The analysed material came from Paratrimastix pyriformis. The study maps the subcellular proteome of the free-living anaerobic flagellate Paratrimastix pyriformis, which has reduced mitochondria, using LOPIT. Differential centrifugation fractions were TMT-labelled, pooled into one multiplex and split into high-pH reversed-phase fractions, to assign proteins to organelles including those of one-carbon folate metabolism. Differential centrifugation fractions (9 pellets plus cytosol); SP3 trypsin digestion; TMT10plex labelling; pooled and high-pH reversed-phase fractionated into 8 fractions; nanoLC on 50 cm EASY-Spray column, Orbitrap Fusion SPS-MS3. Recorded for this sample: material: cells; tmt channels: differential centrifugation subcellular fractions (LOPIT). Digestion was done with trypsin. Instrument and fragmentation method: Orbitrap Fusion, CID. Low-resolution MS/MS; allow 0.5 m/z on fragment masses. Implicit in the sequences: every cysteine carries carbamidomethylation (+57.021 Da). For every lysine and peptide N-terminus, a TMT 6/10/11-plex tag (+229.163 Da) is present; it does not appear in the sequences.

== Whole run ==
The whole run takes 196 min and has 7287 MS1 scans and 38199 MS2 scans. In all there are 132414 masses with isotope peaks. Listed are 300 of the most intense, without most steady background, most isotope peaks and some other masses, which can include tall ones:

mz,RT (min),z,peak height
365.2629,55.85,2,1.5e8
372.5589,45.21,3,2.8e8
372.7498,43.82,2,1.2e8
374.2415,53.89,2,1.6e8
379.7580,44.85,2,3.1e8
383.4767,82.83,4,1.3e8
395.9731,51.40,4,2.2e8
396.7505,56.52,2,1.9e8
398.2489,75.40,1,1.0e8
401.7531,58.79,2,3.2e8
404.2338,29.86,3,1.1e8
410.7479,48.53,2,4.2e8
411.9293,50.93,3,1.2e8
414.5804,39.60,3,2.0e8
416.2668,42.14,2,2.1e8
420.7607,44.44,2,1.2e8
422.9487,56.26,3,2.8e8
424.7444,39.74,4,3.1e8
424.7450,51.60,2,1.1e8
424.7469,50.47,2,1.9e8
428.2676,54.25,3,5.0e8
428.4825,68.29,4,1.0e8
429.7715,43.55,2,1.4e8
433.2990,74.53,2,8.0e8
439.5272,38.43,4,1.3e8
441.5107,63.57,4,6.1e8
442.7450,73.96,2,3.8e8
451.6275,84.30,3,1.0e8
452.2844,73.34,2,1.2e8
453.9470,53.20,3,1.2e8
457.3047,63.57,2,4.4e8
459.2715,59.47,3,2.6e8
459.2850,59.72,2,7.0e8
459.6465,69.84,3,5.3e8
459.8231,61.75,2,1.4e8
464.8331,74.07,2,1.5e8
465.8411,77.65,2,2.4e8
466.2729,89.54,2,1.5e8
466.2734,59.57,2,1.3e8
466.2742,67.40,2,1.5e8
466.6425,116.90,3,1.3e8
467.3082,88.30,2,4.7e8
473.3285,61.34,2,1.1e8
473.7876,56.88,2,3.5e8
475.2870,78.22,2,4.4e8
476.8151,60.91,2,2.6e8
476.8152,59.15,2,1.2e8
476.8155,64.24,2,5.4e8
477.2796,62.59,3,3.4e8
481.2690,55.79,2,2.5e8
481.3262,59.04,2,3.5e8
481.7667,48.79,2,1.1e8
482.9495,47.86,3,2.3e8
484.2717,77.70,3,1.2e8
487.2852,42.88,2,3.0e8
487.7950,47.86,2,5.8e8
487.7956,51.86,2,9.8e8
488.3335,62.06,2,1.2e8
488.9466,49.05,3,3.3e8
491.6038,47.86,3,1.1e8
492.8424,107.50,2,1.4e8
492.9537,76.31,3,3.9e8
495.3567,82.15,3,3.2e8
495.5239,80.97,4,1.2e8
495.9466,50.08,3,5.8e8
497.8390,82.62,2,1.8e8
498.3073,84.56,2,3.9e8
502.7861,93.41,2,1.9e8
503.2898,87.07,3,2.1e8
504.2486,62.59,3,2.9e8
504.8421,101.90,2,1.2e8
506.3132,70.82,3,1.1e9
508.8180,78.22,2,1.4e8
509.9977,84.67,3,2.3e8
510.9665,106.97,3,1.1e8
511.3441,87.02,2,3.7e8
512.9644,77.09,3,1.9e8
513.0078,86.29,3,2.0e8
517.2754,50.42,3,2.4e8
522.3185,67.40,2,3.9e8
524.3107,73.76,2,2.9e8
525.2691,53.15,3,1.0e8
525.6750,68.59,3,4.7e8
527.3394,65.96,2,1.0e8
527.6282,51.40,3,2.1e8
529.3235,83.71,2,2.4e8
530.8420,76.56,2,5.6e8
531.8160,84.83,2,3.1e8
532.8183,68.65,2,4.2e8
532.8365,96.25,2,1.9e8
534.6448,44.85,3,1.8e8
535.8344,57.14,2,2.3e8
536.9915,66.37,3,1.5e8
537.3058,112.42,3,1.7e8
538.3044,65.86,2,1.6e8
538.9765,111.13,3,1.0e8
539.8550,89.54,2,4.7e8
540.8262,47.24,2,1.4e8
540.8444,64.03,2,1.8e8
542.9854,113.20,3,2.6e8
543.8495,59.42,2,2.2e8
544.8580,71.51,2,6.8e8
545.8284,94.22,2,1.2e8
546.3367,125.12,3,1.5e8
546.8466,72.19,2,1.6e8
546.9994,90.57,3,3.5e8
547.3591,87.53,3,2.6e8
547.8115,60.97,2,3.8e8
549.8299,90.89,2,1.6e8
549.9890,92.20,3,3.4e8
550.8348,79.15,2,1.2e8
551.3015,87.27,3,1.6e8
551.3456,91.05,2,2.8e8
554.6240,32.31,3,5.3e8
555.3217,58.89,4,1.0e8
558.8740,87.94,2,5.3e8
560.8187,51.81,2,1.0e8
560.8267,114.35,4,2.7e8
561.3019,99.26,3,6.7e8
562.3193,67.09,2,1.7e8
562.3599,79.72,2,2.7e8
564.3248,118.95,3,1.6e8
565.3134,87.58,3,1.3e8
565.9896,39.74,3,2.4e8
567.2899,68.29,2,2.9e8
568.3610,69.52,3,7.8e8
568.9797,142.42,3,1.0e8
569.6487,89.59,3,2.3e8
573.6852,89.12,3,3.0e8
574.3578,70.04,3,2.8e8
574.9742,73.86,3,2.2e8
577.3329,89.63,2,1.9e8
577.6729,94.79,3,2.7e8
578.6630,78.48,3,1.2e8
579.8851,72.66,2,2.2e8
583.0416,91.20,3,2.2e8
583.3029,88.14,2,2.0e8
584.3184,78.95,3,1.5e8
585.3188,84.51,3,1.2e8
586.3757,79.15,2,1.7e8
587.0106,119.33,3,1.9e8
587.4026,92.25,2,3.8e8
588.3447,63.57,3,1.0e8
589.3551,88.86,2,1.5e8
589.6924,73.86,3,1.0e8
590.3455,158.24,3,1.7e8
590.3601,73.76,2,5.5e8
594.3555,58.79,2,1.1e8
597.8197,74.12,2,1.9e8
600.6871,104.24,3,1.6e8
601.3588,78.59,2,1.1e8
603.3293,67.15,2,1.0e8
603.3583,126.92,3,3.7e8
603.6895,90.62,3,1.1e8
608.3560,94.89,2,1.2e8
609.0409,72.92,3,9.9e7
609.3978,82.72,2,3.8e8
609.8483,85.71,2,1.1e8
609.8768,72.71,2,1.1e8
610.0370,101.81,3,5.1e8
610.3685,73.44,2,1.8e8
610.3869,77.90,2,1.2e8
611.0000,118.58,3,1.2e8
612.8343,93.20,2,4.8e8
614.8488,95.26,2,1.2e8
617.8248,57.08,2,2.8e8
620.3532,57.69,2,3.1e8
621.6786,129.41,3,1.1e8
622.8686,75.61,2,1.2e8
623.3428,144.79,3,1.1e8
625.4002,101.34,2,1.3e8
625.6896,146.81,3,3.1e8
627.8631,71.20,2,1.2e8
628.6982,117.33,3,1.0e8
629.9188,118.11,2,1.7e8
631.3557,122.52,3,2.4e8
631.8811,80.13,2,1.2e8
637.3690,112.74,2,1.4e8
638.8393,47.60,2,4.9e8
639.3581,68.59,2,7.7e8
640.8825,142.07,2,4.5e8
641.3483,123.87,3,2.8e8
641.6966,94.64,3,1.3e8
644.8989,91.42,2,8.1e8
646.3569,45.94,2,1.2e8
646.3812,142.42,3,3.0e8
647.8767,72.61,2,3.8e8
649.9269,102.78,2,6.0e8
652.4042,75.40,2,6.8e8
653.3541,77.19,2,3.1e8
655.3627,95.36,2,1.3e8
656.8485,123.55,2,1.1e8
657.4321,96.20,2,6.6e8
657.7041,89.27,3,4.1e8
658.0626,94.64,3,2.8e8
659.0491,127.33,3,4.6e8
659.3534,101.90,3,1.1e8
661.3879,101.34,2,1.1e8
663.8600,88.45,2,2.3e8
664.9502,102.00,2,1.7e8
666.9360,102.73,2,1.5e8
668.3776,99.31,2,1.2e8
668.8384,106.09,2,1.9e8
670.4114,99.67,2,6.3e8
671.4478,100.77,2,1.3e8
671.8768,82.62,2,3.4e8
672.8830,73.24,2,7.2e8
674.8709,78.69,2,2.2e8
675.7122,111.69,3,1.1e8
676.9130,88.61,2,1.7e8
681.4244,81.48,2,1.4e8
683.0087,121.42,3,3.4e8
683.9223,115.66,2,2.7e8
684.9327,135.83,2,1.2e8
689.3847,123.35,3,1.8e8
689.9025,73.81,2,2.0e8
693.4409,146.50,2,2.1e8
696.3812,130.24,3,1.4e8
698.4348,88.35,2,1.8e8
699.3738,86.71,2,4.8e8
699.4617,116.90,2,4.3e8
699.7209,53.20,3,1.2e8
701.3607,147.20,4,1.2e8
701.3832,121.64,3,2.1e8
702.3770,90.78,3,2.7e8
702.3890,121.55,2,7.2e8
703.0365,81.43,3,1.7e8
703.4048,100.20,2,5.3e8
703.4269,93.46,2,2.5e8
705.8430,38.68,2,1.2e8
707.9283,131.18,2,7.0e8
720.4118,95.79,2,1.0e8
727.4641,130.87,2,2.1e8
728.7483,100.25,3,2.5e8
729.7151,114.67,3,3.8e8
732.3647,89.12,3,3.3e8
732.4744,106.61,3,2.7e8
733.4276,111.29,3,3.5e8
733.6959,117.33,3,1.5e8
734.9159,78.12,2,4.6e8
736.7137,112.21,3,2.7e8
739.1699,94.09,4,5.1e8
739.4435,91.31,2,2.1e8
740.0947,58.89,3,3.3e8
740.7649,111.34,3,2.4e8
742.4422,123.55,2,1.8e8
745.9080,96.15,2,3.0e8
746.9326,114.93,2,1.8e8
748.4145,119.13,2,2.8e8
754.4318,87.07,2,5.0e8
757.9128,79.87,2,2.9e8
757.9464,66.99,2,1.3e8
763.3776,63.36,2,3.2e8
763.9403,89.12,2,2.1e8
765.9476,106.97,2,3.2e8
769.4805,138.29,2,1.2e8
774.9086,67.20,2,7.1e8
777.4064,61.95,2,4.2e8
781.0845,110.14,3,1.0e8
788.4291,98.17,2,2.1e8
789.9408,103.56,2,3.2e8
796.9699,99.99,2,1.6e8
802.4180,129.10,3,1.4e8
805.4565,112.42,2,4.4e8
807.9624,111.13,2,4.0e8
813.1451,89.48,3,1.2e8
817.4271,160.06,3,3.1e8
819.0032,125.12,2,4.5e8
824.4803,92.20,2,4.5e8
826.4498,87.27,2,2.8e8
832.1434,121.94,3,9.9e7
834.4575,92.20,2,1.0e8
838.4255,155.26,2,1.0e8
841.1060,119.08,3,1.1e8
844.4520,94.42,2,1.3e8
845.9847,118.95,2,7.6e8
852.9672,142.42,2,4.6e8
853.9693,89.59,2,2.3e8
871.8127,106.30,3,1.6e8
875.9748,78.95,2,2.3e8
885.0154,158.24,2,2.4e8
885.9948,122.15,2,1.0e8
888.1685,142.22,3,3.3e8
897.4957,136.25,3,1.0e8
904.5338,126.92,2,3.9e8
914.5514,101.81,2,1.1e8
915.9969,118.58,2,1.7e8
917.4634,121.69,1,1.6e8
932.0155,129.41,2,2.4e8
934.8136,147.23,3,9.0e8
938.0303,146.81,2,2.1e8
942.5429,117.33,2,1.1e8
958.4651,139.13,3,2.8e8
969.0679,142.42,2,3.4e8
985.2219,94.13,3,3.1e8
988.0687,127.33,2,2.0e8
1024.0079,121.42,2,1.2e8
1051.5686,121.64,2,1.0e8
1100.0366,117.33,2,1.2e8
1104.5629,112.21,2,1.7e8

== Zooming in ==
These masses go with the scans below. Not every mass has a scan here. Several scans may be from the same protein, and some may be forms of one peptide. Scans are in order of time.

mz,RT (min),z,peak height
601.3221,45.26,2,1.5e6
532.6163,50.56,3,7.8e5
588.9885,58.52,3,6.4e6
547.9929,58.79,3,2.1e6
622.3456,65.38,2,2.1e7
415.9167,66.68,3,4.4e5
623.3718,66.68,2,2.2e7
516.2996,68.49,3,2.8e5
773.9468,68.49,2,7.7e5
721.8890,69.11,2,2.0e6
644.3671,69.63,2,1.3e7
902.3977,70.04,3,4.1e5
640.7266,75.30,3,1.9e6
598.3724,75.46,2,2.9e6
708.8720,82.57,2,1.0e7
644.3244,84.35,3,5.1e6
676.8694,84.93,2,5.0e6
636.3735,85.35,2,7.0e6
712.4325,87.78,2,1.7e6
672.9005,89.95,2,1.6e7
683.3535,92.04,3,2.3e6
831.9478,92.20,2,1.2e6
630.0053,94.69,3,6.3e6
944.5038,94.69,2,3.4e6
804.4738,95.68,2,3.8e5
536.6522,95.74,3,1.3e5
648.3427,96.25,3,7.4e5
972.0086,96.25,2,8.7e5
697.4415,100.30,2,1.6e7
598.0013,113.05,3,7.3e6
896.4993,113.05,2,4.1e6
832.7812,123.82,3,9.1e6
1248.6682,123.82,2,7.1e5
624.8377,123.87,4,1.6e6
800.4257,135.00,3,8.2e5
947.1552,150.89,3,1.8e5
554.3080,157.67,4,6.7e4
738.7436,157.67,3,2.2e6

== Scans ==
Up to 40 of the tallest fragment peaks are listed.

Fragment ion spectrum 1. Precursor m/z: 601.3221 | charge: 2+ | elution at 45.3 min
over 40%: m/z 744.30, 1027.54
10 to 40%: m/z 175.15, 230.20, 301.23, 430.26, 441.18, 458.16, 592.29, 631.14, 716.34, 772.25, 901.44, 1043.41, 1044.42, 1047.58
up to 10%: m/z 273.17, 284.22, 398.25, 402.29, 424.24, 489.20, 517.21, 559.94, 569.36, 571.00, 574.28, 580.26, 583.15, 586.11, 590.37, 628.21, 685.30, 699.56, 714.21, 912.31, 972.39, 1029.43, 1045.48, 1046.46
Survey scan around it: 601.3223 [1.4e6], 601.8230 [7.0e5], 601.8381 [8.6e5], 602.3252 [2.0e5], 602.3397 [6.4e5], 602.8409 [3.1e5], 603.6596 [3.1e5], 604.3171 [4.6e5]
Candidate: AESGGLPADR (high)
Source protein: Cation-transporting ATPase 13A2 (PAPYR_2463, A0ABQ8USG8)
Fragment assignments: 175.15 y1, 458.16 y4, 628.21 y6, 685.30 y7, 772.25 y8, 901.44 y9, 301.23 b1, 430.26 b2, 517.21 b3, 574.28 b4, 631.14 b5, 744.30 b6, 912.31 b8, 1027.54 b9, 441.18 y4-NH3, 402.29 a2, 489.20 a3, 716.34 a6, 592.29 precursor-H2O++

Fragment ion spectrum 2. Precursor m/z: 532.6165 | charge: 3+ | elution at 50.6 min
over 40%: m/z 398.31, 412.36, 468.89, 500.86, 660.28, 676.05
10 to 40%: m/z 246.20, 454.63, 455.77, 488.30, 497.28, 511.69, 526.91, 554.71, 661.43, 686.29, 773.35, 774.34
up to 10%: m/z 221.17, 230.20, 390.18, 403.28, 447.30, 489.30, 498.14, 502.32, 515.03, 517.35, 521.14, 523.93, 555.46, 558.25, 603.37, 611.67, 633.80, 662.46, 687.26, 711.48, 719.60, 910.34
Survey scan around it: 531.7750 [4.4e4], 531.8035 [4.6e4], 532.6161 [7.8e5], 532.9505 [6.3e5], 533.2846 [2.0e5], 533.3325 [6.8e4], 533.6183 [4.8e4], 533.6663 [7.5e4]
Candidate: EAQQHLGDLEAR (high)
Source protein: Uncharacterized protein (PAPYR_341, A0ABQ8UZ97)
Fragment assignments: 246.20 y2, 488.30 y4, 603.37 y5, 660.28 y6, 773.35 y7, 910.34 y8, 455.77 y8++, 558.25 b3, 686.29 b4, 412.36 b5++, 468.89 b6++, 497.28 b7++, 554.71 b8++, 676.05 b10++, 711.48 b11++, 526.91 precursor-H2O+++, 489.30 y4 iso1, 661.43 y6 iso1, 687.26 b4 iso1, 774.34 y7 iso1

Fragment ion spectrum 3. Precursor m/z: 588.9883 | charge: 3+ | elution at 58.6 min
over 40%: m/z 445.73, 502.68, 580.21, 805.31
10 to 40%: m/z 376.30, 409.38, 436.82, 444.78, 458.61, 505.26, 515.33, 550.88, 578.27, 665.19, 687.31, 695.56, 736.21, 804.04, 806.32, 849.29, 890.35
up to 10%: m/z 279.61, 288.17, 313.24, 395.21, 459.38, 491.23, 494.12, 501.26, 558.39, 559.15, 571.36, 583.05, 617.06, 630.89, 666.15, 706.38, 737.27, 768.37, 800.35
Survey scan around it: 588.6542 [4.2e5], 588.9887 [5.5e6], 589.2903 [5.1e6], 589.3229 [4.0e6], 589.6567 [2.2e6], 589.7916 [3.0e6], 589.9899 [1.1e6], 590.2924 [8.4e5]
Candidate: GRDCVVIACEK (high)
Source protein: Proteasome subunit alpha type-6-B (PAPYR_4888, A0ABQ8UIP3)
Fragment assignments: 376.30 y1, 505.26 y2, 665.19 y3, 736.21 y4, 849.29 y5, 558.39 b3, 279.61 b3++, 409.38 b5++, 458.61 b6++, 515.33 b7++, 550.88 b8++, 630.89 b9++, 695.56 b10++, 800.35 b5-NH3, 583.05 precursor-H2O+++, 666.15 y3 iso1, 737.27 y4 iso1

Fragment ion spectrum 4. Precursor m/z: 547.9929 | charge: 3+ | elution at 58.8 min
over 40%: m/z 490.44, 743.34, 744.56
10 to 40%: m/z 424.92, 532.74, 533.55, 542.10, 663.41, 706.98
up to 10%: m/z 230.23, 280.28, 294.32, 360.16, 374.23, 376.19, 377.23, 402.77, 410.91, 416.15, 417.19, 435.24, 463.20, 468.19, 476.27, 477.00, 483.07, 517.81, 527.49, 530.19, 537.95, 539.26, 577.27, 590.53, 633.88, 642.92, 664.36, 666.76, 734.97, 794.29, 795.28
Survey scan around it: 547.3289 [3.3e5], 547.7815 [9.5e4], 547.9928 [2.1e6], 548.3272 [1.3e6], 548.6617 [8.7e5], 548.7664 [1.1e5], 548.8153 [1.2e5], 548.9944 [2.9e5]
Candidate: KCTMLSSK (high)
Source protein: Vacuolar protein sorting-associated protein 35 (PAPYR_12477, A0ABQ8U1U7)
Fragment assignments: 376.19 y1, 463.20 y2, 663.41 y4, 794.29 y5, 294.32 b1++, 374.23 b2++, 424.92 b3++, 490.44 b4++, 590.53 b6++, 633.88 b7++, 542.10 precursor-H2O+++, 377.23 y1 iso1, 664.36 y4 iso1, 795.28 y5 iso1

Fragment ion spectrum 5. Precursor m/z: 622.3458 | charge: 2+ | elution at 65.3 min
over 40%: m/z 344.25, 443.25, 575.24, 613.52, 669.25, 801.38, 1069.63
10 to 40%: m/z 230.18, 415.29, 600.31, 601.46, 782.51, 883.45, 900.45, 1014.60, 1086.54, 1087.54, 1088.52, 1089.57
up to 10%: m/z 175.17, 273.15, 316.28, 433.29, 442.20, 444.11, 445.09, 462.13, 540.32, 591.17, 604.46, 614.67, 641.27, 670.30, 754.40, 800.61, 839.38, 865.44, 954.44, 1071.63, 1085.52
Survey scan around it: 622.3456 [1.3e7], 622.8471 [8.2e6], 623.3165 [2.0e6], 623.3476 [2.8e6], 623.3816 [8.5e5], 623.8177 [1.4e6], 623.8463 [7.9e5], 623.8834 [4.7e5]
Candidate: NVPEITADR (high)
Source protein: Vacuolar protein sorting-associated protein 35 (PAPYR_12477, A0ABQ8U1U7)
Fragment assignments: 175.17 y1, 462.13 y4, 575.24 y5, 801.38 y7, 900.45 y8, 344.25 b1, 443.25 b2, 540.32 b3, 669.25 b4, 782.51 b5, 883.45 b6, 954.44 b7, 1069.63 b8, 273.15 y2-NH3, 445.09 y4-NH3, 865.44 b6-H2O, 316.28 a1, 415.29 a2, 641.27 a4, 754.40 a5, 613.52 precursor-H2O++, 670.30 b4 iso1

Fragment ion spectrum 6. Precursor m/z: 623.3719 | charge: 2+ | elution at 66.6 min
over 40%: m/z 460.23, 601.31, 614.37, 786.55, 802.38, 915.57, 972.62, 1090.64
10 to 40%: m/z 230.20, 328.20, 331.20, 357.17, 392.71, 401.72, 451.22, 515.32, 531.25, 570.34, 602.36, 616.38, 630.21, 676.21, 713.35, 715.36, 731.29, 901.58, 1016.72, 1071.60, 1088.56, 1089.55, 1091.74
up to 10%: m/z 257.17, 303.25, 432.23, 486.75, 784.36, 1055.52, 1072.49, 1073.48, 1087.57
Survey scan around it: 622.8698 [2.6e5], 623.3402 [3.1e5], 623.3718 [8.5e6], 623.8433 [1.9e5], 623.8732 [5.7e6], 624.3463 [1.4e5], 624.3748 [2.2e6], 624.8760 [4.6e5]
Candidate: TEAVTAVAVR (high)
Source protein: Proteasome subunit alpha type-6-B (PAPYR_4888, A0ABQ8UIP3)
Fragment assignments: 515.32 y5, 616.38 y6, 715.36 y7, 786.55 y8, 915.57 y9, 331.20 b1, 460.23 b2, 531.25 b3, 630.21 b4, 731.29 b5, 802.38 b6, 901.58 b7, 972.62 b8, 1071.60 b9, 257.17 y2-NH3, 328.20 y3-NH3, 713.35 b5-H2O, 784.36 b6-H2O, 303.25 a1, 432.23 a2, 614.37 precursor-H2O++, 1072.49 b9 iso1

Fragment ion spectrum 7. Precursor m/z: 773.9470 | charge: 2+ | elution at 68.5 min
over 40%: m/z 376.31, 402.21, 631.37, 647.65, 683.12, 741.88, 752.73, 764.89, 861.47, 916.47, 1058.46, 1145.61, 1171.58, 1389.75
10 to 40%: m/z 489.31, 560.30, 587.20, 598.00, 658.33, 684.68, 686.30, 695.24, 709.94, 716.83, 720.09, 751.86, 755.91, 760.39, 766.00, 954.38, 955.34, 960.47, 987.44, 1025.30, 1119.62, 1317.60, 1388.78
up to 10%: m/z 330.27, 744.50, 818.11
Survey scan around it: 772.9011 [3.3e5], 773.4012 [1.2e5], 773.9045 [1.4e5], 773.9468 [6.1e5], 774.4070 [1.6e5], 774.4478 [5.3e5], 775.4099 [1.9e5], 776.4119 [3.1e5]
Candidate: GDGQVTEAAIK (high)
Source protein: Uncharacterized protein (PAPYR_341, A0ABQ8UZ97)
Fragment assignments: 376.31 y1, 489.31 y2, 560.30 y3, 631.37 y4, 760.39 y5, 861.47 y6, 960.47 y7, 1145.61 y9, 402.21 b2, 587.20 b4, 686.30 b5, 916.47 b7, 987.44 b8, 1058.46 b9, 1171.58 b10, 658.33 a5, 764.89 precursor-H2O++

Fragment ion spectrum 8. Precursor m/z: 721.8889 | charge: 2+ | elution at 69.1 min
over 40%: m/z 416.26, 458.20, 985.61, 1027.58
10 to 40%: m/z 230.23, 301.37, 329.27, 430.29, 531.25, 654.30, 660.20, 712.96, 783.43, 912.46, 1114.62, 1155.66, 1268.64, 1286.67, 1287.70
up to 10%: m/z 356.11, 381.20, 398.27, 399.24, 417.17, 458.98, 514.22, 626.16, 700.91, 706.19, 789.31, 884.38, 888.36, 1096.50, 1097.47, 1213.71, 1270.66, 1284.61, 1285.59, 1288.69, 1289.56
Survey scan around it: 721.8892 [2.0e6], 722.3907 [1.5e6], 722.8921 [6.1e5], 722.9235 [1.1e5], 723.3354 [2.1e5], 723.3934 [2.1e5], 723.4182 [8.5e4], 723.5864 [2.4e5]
Candidate: VEPVEEDQIR (high)
Source protein: Vacuolar protein sorting-associated protein 35 (PAPYR_12477, A0ABQ8U1U7)
Fragment assignments: 416.26 y3, 531.25 y4, 660.20 y5, 789.31 y6, 888.36 y7, 985.61 y8, 1114.62 y9, 329.27 b1, 458.20 b2, 654.30 b4, 783.43 b5, 912.46 b6, 1027.58 b7, 1155.66 b8, 1268.64 b9, 398.27 y3-H2O, 514.22 y4-NH3, 1096.50 y9-H2O, 301.37 a1, 430.29 a2, 884.38 a6, 712.96 precursor-H2O++, 417.17 y3 iso1

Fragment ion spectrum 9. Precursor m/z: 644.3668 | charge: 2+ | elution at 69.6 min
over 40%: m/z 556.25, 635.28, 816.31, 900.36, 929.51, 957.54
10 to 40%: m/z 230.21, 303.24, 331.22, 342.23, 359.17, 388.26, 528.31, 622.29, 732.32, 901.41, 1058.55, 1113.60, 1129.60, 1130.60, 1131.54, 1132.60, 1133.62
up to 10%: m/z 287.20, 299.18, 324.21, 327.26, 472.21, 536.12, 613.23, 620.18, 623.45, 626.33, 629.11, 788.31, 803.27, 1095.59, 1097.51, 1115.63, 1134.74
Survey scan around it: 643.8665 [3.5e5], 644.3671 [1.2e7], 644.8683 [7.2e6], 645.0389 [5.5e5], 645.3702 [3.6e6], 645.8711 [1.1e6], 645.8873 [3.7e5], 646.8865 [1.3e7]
Candidate: TGPAPYIPSR (high)
Source protein: Ubiquitin carboxyl-terminal hydrolase 47 (PAPYR_2406, A0ABQ8UQC4)
Fragment assignments: 359.17 y3, 472.21 y4, 732.32 y6, 803.27 y7, 900.36 y8, 957.54 y9, 331.22 b1, 388.26 b2, 556.25 b4, 816.31 b6, 929.51 b7, 1113.60 b9, 342.23 y3-NH3, 1095.59 b9-H2O, 303.24 a1, 528.31 a4, 901.41 y8 iso1

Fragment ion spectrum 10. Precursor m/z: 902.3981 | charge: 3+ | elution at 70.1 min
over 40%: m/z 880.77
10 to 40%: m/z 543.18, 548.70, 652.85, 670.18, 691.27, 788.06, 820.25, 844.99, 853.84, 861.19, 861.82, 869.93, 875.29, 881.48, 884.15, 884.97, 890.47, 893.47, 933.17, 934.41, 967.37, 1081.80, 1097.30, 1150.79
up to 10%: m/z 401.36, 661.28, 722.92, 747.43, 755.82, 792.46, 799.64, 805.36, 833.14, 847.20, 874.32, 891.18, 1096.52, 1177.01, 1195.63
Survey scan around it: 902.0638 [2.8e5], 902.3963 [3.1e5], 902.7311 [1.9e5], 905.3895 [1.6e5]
Candidate: YQAVEM[Oxidation]LNGDNQYTCEHCAR at M+1 (low); or YQAVEM[Oxidation]LN[Deamidated]GDNQYTCEHCAR (low)
Source protein: Ubiquitin carboxyl-terminal hydrolase 47 (PAPYR_2406, A0ABQ8UQC4)
Fragment assignments for the leading candidate: 543.18 y4, 933.17 y7, 548.70 y8++, 670.18 y10++, 755.82 y12++, 691.27 b4, 820.25 b5, 967.37 b6

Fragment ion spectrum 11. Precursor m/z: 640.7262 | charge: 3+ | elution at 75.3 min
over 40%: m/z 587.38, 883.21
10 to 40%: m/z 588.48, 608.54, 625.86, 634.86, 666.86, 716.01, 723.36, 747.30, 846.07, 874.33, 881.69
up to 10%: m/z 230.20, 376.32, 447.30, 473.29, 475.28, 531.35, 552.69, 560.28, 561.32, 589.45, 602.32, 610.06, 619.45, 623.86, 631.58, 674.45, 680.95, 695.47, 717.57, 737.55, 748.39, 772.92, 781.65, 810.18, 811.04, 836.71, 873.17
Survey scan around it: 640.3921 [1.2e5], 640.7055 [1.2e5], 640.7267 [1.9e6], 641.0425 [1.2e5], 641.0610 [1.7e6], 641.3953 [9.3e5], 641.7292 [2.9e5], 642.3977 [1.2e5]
Candidate: ATETDKVEIVK (high)
Source protein: 3'-5' exoribonuclease (PAPYR_3936, A0ABQ8UKZ3)
Fragment assignments: 376.32 y1, 475.28 y2, 717.57 y4, 587.38 y6++, 695.47 y8++, 531.35 b3, 747.30 b5, 602.32 b7++, 666.86 b8++, 723.36 b9++, 772.92 b10++, 634.86 precursor-H2O+++, 748.39 b5 iso1

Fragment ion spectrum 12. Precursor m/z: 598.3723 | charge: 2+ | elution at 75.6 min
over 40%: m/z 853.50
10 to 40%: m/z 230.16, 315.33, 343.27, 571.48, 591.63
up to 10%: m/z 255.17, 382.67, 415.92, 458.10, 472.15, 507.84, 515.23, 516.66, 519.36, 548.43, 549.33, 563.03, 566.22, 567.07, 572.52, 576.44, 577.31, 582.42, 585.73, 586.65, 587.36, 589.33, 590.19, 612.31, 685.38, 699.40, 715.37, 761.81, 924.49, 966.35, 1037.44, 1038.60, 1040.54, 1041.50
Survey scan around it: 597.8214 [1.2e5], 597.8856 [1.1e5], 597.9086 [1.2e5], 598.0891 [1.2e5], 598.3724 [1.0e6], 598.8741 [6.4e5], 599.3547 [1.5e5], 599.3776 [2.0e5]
Candidate: IPAAVTAAPR (high)
Source protein: TKL protein kinase (PAPYR_2362, A0ABQ8USJ7)
Fragment assignments: 515.23 y5, 685.38 y7, 853.50 y9, 582.42 b4, 924.49 b8, 255.17 y2-NH3, 315.33 a1, 343.27 y3 or b1, 589.33 precursor-H2O++

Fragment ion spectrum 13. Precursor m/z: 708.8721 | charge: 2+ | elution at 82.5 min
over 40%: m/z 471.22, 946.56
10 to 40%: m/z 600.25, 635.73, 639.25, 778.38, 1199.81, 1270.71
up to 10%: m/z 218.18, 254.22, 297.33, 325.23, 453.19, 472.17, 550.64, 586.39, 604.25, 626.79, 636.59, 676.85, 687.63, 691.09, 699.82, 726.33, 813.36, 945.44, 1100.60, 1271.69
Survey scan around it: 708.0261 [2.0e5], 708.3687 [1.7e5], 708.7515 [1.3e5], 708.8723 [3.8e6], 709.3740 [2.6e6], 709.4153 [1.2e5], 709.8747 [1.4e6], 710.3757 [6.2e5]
Candidate: TCLSSPAPGVAQ (high)
Source protein: Lysophosphatidylcholine acyltransferase 2 (PAPYR_711, A0ABQ8UU98)
Fragment assignments: 218.18 y2, 471.22 y5, 639.25 y7, 726.33 y8, 691.09 b4, 778.38 b5, 946.56 b7, 1100.60 b9, 1199.81 b10, 1270.71 b11, 699.82 precursor-H2O++, 472.17 y5 iso1, 1271.69 b11 iso1

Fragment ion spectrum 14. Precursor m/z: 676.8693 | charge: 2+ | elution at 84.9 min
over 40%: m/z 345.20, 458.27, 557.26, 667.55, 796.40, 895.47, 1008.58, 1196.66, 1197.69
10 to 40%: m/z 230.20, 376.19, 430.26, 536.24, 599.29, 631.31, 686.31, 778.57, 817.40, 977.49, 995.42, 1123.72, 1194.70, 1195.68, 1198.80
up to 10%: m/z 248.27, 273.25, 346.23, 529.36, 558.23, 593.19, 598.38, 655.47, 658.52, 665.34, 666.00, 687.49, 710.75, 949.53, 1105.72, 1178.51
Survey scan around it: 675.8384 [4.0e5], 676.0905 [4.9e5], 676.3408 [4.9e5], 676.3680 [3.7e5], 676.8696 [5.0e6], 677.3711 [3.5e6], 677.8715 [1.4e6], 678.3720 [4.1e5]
Candidate: DLVEMCK (high)
Source protein: Vacuolar protein sorting-associated protein 35 (PAPYR_12477, A0ABQ8U1U7)
Fragment assignments: 376.19 y1, 536.24 y2, 796.40 y4, 895.47 y5, 1008.58 y6, 345.20 b1, 458.27 b2, 557.26 b3, 686.31 b4, 817.40 b5, 977.49 b6, 430.26 a2, 529.36 a3, 949.53 a6, 558.23 b3 iso1, 687.49 b4 iso1

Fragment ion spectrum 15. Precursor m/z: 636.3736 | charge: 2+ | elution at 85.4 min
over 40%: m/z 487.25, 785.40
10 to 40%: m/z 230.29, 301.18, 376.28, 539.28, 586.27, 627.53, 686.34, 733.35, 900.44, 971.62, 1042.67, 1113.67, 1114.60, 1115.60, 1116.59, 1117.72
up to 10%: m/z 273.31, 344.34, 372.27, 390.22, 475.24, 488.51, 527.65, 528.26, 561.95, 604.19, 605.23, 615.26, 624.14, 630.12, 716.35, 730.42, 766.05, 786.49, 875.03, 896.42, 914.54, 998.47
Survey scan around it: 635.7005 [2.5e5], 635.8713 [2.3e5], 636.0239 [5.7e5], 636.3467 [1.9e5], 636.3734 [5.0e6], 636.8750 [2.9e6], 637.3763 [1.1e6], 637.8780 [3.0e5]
Candidate: AADVFYK (high)
Source protein: Ubiquitin carboxyl-terminal hydrolase 47 (PAPYR_2406, A0ABQ8UQC4)
Fragment assignments: 376.28 y1, 539.28 y2, 686.34 y3, 785.40 y4, 900.44 y5, 971.62 y6, 301.18 b1, 372.27 b2, 487.25 b3, 586.27 b4, 733.35 b5, 896.42 b6, 716.35 b5-NH3, 273.31 a1, 344.34 a2, 627.53 precursor-H2O++, 786.49 y4 iso1

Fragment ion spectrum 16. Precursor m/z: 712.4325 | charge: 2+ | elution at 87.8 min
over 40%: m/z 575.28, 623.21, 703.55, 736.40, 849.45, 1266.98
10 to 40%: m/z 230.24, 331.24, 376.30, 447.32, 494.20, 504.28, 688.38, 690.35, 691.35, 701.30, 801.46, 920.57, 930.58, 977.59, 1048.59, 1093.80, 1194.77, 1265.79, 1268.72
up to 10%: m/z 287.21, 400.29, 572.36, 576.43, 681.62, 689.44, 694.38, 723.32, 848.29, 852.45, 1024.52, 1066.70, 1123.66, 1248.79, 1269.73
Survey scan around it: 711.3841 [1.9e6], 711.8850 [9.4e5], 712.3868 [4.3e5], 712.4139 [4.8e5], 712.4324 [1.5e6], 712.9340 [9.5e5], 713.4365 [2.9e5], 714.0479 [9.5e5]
Candidate: TYELIAQK (high)
Source protein: Uncharacterized protein (PAPYR_341, A0ABQ8UZ97)
Fragment assignments: 376.30 y1, 504.28 y2, 575.28 y3, 688.38 y4, 801.46 y5, 930.58 y6, 1093.80 y7, 331.24 b1, 494.20 b2, 623.21 b3, 736.40 b4, 849.45 b5, 920.57 b6, 1048.59 b7, 703.55 precursor-H2O++, 576.43 y3 iso1, 689.44 y4 iso1

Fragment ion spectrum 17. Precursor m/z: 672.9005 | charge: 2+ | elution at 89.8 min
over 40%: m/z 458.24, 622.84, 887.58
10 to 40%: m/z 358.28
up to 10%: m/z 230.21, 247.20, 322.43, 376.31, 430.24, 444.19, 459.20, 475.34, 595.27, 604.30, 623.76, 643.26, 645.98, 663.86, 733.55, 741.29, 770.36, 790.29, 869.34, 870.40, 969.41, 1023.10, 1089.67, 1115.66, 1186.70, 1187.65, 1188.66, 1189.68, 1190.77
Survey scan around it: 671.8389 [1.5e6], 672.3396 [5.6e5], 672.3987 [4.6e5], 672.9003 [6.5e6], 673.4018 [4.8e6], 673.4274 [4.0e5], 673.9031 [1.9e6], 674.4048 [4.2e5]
Candidate: unidentified

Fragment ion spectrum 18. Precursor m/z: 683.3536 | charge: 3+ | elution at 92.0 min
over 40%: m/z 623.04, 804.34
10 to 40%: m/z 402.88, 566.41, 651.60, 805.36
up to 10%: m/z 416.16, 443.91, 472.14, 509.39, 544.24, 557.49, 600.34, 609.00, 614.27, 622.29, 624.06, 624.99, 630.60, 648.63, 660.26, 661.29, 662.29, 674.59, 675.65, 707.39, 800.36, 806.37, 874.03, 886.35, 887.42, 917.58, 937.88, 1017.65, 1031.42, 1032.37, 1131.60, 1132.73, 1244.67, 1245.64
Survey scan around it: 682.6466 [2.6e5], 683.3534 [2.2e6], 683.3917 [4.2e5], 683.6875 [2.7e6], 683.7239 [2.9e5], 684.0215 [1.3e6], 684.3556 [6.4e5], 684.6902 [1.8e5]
Candidate: TQSNPEMNIPYQLQR (high)
Source protein: Ubiquitin carboxyl-terminal hydrolase 47 (PAPYR_2406, A0ABQ8UQC4)
Fragment assignments: 416.16 y3, 544.24 y4, 804.34 y6, 402.88 y6++, 1031.42 y8, 660.26 b4, 886.35 b6, 509.39 b7++, 566.41 b8++, 1244.67 b9, 623.04 b9++, 662.29 b10-H2O++, 661.29 b4 iso1, 805.36 y6 iso1, 1032.37 y8 iso1

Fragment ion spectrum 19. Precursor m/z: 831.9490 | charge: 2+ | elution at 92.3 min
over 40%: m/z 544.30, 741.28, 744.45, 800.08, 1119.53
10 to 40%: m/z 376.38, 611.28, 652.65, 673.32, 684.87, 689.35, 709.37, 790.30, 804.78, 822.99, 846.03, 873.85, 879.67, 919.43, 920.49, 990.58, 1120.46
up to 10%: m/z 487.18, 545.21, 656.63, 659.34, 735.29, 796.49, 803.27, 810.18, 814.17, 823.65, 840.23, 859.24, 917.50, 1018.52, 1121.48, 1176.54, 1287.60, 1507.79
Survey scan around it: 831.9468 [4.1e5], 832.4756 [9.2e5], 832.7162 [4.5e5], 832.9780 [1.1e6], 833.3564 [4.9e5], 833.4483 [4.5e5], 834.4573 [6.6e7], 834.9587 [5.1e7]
Candidate: GAEWAPYDPAK (high)
Source protein: Ubiquitin carboxyl-terminal hydrolase 47 (PAPYR_2406, A0ABQ8UQC4)
Fragment assignments: 376.38 y1, 544.30 y3, 659.34 y4, 919.43 y6, 990.58 y7, 1176.54 y8, 689.35 y10++, 487.18 b3, 673.32 b4, 744.45 b5, 1119.53 b8, 822.99 precursor-H2O++, 545.21 y3 iso1, 920.49 y6 iso1, 1120.46 b8 iso1

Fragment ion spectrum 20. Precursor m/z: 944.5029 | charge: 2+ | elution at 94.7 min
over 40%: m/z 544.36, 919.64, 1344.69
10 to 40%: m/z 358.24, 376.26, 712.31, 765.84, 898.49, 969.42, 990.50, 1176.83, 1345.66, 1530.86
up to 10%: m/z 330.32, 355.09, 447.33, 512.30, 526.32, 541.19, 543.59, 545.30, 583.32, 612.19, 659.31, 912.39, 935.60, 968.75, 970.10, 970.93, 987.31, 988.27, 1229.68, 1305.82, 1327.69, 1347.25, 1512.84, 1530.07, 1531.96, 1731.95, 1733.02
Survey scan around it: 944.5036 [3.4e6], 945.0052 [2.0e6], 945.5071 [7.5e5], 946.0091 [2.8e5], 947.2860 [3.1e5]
Against scan 19, the neutral mass is about 225.11 Da heavier. The peaks in common include scan 19's y1, y3, y4, y6, y7 and y8. Moved by the same mass: scan 19's b3 to 712.31 (b5 here), b4 to 898.49 (b6 here), b5 to 969.42 (b7 here), b8 to 1344.69 (b10 here).
Candidate: QPGAEWAPYDPAK (high)
Source protein: Ubiquitin carboxyl-terminal hydrolase 47 (PAPYR_2406, A0ABQ8UQC4)
Fragment assignments: 376.26 y1, 447.33 y2, 544.36 y3, 659.31 y4, 919.64 y6, 990.50 y7, 1176.83 y8, 1305.82 y9, 1530.86 y12, 765.84 y12++, 358.24 b1, 512.30 b3, 583.32 b4, 712.31 b5, 898.49 b6, 969.42 b7, 1229.68 b9, 1344.69 b10, 526.32 y3-H2O, 1327.69 b10-NH3, 330.32 a1, 935.60 precursor-H2O++, 545.30 y3 iso1, 1345.66 b10 iso1, 1531.96 y12 iso1

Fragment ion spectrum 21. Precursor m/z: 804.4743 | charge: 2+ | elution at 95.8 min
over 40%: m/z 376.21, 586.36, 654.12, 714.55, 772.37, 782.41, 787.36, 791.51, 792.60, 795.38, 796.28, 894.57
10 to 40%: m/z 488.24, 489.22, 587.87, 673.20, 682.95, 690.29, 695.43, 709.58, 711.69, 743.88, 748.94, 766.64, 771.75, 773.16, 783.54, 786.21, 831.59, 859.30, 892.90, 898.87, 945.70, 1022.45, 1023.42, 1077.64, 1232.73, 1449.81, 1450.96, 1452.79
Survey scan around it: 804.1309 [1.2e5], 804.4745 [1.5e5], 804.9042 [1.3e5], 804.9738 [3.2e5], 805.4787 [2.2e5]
Candidate: TTVTFDGAPIK (high)
Source protein: Protein kinase domain-containing protein (PAPYR_3632, A0ABQ8UM31)
Fragment assignments: 376.21 y1, 586.36 y3, 714.55 y5, 1077.64 y8, 894.57 b6, 1022.45 b8, 1232.73 b10, 795.38 precursor-H2O++

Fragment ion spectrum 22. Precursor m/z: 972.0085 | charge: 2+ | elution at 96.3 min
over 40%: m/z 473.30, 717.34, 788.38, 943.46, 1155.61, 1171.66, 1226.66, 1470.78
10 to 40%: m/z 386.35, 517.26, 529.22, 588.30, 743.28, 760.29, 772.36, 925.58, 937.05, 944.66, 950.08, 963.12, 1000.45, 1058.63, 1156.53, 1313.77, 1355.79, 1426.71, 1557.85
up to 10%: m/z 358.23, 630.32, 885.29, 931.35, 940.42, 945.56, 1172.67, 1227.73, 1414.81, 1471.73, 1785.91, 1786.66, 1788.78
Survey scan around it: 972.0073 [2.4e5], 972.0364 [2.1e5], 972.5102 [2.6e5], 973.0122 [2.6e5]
Candidate: GVMAEAPDTVITPEGAR (high)
Source protein: LBP / BPI / CETP family (PAPYR_11343, A0ABQ8U412)
Fragment assignments: 529.22 y5, 630.32 y6, 743.28 y7, 943.46 y9, 1058.63 y10, 1155.61 y11, 1226.66 y12, 1355.79 y13, 1426.71 y14, 1557.85 y15, 386.35 b2, 517.26 b3, 588.30 b4, 717.34 b5, 788.38 b6, 885.29 b7, 1000.45 b8, 1313.77 b11, 1414.81 b12, 925.58 y9-H2O, 358.23 a2, 760.29 a6, 963.12 precursor-H2O++, 944.66 y9 iso1, 1156.53 y11 iso1, 1227.73 y12 iso1

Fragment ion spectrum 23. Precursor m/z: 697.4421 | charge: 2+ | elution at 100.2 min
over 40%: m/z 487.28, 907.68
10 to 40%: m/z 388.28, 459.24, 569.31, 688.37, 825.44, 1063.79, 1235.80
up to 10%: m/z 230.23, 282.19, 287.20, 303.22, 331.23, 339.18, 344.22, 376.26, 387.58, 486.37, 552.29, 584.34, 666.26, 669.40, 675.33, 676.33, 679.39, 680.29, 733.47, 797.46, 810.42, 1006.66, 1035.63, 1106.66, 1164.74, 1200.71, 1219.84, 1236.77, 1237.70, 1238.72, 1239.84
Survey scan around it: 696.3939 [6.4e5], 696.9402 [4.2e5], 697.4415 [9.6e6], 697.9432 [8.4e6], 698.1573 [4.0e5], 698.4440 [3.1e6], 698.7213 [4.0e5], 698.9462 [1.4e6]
Candidate: TGVPIQPIALR (high)
Source protein: Lysophosphatidylcholine acyltransferase 2 (PAPYR_711, A0ABQ8UU98)
Fragment assignments: 569.31 y5, 907.68 y8, 1006.66 y9, 1063.79 y10, 331.23 b1, 388.28 b2, 487.28 b3, 584.34 b4, 825.44 b6, 1035.63 b8, 1106.66 b9, 1219.84 b10, 552.29 y5-NH3, 303.22 a1, 459.24 a3, 669.40 a5, 688.37 precursor-H2O++

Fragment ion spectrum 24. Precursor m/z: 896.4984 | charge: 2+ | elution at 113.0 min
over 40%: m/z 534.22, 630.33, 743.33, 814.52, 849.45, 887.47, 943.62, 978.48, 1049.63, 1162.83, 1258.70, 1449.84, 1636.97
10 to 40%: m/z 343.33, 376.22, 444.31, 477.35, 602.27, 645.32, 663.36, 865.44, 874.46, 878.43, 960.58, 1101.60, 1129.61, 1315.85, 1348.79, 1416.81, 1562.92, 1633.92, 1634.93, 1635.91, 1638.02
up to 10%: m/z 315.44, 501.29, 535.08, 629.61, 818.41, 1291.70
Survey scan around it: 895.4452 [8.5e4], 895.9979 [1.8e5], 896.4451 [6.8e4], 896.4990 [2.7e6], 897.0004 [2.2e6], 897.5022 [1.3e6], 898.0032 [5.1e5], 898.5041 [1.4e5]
Candidate: LTGELAEWEGTK (high)
Source protein: Ubiquitin carboxyl-terminal hydrolase 47 (PAPYR_2406, A0ABQ8UQC4)
Fragment assignments: 376.22 y1, 477.35 y2, 534.22 y3, 663.36 y4, 849.45 y5, 978.48 y6, 1049.63 y7, 1162.83 y8, 1291.70 y9, 1348.79 y10, 1449.84 y11, 343.33 b1, 444.31 b2, 501.29 b3, 630.33 b4, 743.33 b5, 814.52 b6, 943.62 b7, 1129.61 b8, 1258.70 b9, 1315.85 b10, 1416.81 b11, 645.32 y4-H2O, 960.58 y6-H2O, 315.44 a1, 602.27 a4, 1101.60 a8, 887.47 precursor-H2O++, 535.08 y3 iso1

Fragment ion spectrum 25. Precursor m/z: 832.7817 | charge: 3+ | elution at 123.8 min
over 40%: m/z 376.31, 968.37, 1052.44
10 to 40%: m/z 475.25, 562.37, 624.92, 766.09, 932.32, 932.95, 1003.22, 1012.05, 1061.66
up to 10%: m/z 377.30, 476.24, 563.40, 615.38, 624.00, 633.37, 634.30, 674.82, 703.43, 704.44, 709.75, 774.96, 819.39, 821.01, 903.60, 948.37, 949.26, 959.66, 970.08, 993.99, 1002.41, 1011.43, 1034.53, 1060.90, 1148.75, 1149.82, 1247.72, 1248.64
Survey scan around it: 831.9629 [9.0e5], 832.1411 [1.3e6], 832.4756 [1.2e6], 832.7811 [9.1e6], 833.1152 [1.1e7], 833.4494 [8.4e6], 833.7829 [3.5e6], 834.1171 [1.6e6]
Candidate: TSATLEAMNVTSIEDAASVK (high)
Source protein: Vacuolar protein sorting-associated protein 35 (PAPYR_12477, A0ABQ8U1U7)
Fragment assignments: 376.31 y1, 475.25 y2, 562.37 y3, 633.37 y4, 704.44 y5, 819.39 y6, 948.37 y7, 1061.66 y8, 703.43 b5, 903.60 b7, 1034.53 b8, 1247.72 b10, 774.96 b13++, 932.95 b16++, 968.37 b17++, 1011.43 b18++, 766.09 b13-H2O++, 1002.41 b18-H2O++, 1052.44 b19-H2O++, 377.30 y1 iso1, 476.24 y2 iso1, 563.40 y3 iso1, 634.30 y4 iso1, 1248.64 b10 iso1

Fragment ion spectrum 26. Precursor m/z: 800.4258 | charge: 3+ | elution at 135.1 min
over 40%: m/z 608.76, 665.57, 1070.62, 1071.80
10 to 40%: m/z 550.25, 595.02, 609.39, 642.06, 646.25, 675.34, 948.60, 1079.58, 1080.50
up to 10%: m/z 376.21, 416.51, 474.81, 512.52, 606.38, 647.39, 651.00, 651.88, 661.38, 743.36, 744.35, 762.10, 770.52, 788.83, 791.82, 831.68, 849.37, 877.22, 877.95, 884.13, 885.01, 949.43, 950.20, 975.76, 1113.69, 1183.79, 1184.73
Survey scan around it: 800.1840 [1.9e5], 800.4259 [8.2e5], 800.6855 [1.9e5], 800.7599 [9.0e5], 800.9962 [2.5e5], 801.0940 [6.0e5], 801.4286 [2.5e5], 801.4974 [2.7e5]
Candidate: QEFSQVMHLPLVDLSVGDR (fairly high)
Source protein: Lysophosphatidylcholine acyltransferase 2 (PAPYR_711, A0ABQ8UU98)
Fragment assignments: 646.25 y6, 1070.62 y10, 1183.79 y11, 849.37 b5, 948.60 b6, 1079.58 b7, 608.76 b8++, 665.57 b9++, 770.52 b11++, 877.95 b13++, 743.36 y7-H2O, 606.38 a3, 647.39 y6 iso1, 949.43 b6 iso1, 1080.50 b7 iso1, 1184.73 y11 iso1

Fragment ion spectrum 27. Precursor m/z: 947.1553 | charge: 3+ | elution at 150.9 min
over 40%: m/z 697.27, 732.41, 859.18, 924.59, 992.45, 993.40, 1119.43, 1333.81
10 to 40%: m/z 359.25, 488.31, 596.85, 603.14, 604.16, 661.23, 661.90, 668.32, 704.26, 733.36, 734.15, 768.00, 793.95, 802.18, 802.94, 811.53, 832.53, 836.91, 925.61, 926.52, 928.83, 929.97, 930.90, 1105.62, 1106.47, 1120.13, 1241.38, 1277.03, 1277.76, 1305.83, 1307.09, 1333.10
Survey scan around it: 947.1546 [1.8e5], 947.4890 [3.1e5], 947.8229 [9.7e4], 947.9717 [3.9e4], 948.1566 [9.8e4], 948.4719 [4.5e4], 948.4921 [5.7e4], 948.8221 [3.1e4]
Candidate: AGPAAAPDLGAAEAAASLLCQTDEAIR (fairly high)
Source protein: VPS9 domain-containing protein (PAPYR_9618, A0ABQ8U9N2)
Fragment assignments: 359.25 y3, 488.31 y4, 603.14 y5, 704.26 y6, 832.53 y7, 992.45 y8, 1105.62 y9, 1305.83 y11, 668.32 b6, 596.85 b12++, 661.23 b13++, 697.27 b14++, 732.41 b15++, 768.00 b16++, 811.53 b17++, 1119.43 b22++, 1277.03 b25++, 1333.10 b26++, 859.18 b18-H2O++, 1241.38 b24++ or y25++, 1106.47 y9 iso1

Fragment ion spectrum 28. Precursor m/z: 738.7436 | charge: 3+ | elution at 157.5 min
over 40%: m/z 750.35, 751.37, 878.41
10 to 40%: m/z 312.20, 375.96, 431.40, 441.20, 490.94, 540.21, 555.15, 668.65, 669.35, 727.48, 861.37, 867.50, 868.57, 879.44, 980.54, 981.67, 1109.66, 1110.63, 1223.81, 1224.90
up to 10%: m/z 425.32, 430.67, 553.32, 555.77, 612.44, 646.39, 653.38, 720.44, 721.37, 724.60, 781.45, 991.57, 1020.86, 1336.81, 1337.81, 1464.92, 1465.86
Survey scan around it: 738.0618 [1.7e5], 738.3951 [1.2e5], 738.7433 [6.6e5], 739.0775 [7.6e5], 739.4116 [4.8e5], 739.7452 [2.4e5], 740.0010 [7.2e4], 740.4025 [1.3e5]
Candidate: LFETFLENIQPIVEHR (high)
Source protein: Vacuolar protein sorting-associated protein 35 (PAPYR_12477, A0ABQ8U1U7)
Fragment assignments: 312.20 y2, 441.20 y3, 540.21 y4, 653.38 y5, 750.35 y6, 375.96 y6++, 878.41 y7, 991.57 y8, 553.32 y9++, 720.44 b4, 867.50 b5, 980.54 b6, 490.94 b6++, 1109.66 b7, 1223.81 b8, 612.44 b8++, 1336.81 b9, 669.35 b9++, 1464.92 b10, 781.45 b11++, 1020.86 b15++, 861.37 y7-NH3, 751.37 y6 iso1, 868.57 b5 iso1, 879.44 y7 iso1, 1110.63 b7 iso1, 1224.90 b8 iso1, 1337.81 b9 iso1, 1465.86 b10 iso1

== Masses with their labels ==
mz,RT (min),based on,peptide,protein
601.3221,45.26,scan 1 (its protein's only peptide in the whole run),AESGGLPADR,Cation-transporting ATPase 13A2 (A0ABQ8USG8) (rests on one peptide)
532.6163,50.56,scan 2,EAQQHLGDLEAR,Uncharacterized protein (A0ABQ8UZ97)
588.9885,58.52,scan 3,GRDCVVIACEK,Proteasome subunit alpha type-6-B (A0ABQ8UIP3)
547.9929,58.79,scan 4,KCTMLSSK,Vacuolar protein sorting-associated protein 35 (A0ABQ8U1U7)
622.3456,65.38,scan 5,NVPEITADR,Vacuolar protein sorting-associated protein 35 (A0ABQ8U1U7)
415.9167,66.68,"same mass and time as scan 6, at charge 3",TEAVTAVAVR,Proteasome subunit alpha type-6-B (A0ABQ8UIP3)
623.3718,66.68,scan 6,TEAVTAVAVR,Proteasome subunit alpha type-6-B (A0ABQ8UIP3)
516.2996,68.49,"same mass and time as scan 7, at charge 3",GDGQVTEAAIK,Uncharacterized protein (A0ABQ8UZ97)
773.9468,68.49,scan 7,GDGQVTEAAIK,Uncharacterized protein (A0ABQ8UZ97)
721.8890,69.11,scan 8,VEPVEEDQIR,Vacuolar protein sorting-associated protein 35 (A0ABQ8U1U7)
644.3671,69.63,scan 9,TGPAPYIPSR,Ubiquitin carboxyl-terminal hydrolase 47 (A0ABQ8UQC4)
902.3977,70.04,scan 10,YQAVEM[Oxidation]LNGDNQYTCEHCAR at M+1 (uncertain),Ubiquitin carboxyl-terminal hydrolase 47 (A0ABQ8UQC4)
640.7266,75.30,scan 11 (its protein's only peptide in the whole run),ATETDKVEIVK,3'-5' exoribonuclease (A0ABQ8UKZ3) (rests on one peptide)
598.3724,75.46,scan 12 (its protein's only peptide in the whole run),IPAAVTAAPR,TKL protein kinase (A0ABQ8USJ7) (rests on one peptide)
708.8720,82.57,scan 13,TCLSSPAPGVAQ,Lysophosphatidylcholine acyltransferase 2 (A0ABQ8UU98)
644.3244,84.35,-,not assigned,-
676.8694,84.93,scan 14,DLVEMCK,Vacuolar protein sorting-associated protein 35 (A0ABQ8U1U7)
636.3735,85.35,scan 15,AADVFYK,Ubiquitin carboxyl-terminal hydrolase 47 (A0ABQ8UQC4)
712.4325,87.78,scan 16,TYELIAQK,Uncharacterized protein (A0ABQ8UZ97)
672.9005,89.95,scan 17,not assigned,-
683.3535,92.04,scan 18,TQSNPEMNIPYQLQR,Ubiquitin carboxyl-terminal hydrolase 47 (A0ABQ8UQC4)
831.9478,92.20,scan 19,GAEWAPYDPAK,Ubiquitin carboxyl-terminal hydrolase 47 (A0ABQ8UQC4)
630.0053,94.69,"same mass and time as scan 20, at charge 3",QPGAEWAPYDPAK,Ubiquitin carboxyl-terminal hydrolase 47 (A0ABQ8UQC4)
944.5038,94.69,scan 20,QPGAEWAPYDPAK,Ubiquitin carboxyl-terminal hydrolase 47 (A0ABQ8UQC4)
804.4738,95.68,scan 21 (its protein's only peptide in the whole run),TTVTFDGAPIK,Protein kinase domain-containing protein (A0ABQ8UM31) (rests on one peptide)
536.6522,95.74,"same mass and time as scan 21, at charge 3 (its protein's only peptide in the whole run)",TTVTFDGAPIK,Protein kinase domain-containing protein (A0ABQ8UM31) (rests on one peptide)
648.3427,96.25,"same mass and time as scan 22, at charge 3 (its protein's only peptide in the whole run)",GVMAEAPDTVITPEGAR,LBP / BPI / CETP family (A0ABQ8U412) (rests on one peptide)
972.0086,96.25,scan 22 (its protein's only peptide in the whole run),GVMAEAPDTVITPEGAR,LBP / BPI / CETP family (A0ABQ8U412) (rests on one peptide)
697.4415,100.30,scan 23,TGVPIQPIALR,Lysophosphatidylcholine acyltransferase 2 (A0ABQ8UU98)
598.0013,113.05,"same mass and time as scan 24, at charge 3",LTGELAEWEGTK,Ubiquitin carboxyl-terminal hydrolase 47 (A0ABQ8UQC4)
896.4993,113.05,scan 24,LTGELAEWEGTK,Ubiquitin carboxyl-terminal hydrolase 47 (A0ABQ8UQC4)
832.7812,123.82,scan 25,TSATLEAMNVTSIEDAASVK,Vacuolar protein sorting-associated protein 35 (A0ABQ8U1U7)
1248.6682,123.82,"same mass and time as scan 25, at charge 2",TSATLEAMNVTSIEDAASVK,Vacuolar protein sorting-associated protein 35 (A0ABQ8U1U7)
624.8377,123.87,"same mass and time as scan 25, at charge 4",TSATLEAMNVTSIEDAASVK,Vacuolar protein sorting-associated protein 35 (A0ABQ8U1U7)
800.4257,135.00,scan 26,QEFSQVMHLPLVDLSVGDR,Lysophosphatidylcholine acyltransferase 2 (A0ABQ8UU98)
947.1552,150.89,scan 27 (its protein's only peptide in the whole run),AGPAAAPDLGAAEAAASLLCQTDEAIR,VPS9 domain-containing protein (A0ABQ8U9N2) (rests on one peptide)
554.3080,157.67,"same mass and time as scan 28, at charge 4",LFETFLENIQPIVEHR,Vacuolar protein sorting-associated protein 35 (A0ABQ8U1U7)
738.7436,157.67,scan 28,LFETFLENIQPIVEHR,Vacuolar protein sorting-associated protein 35 (A0ABQ8U1U7)

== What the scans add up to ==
- Scans 2, 7 and 16: 3 peptides of Uncharacterized protein (PAPYR_341, A0ABQ8UZ97). These scans cover residues 201-212, 526-536 and 873-880 of its 1554 residues.
- Scans 3 and 6: 2 peptides of Proteasome subunit alpha type-6-B (PAPYR_4888, A0ABQ8UIP3). These scans cover residues 1705-1725 of its 1914 residues.
- Scans 4, 5, 8, 14, 25 and 28: 6 peptides of Vacuolar protein sorting-associated protein 35 (PAPYR_12477, A0ABQ8U1U7). These scans cover residues 19-28, 146-152, 335-350, 388-407, 683-690 and 769-777 of its 834 residues.
- Scans 9, 10, 15, 18, 19, 20 and 24: 7 peptides of Ubiquitin carboxyl-terminal hydrolase 47 (PAPYR_2406, A0ABQ8UQC4). These scans cover residues 204-210, 457-471, 581-600, 780-791, 910-919 and 965-977 of its 1023 residues.
- Scans 13, 23 and 26: 3 peptides of Lysophosphatidylcholine acyltransferase 2 (PAPYR_711, A0ABQ8UU98). These scans cover residues 229-239, 296-314 and 339-350 of its 350 residues.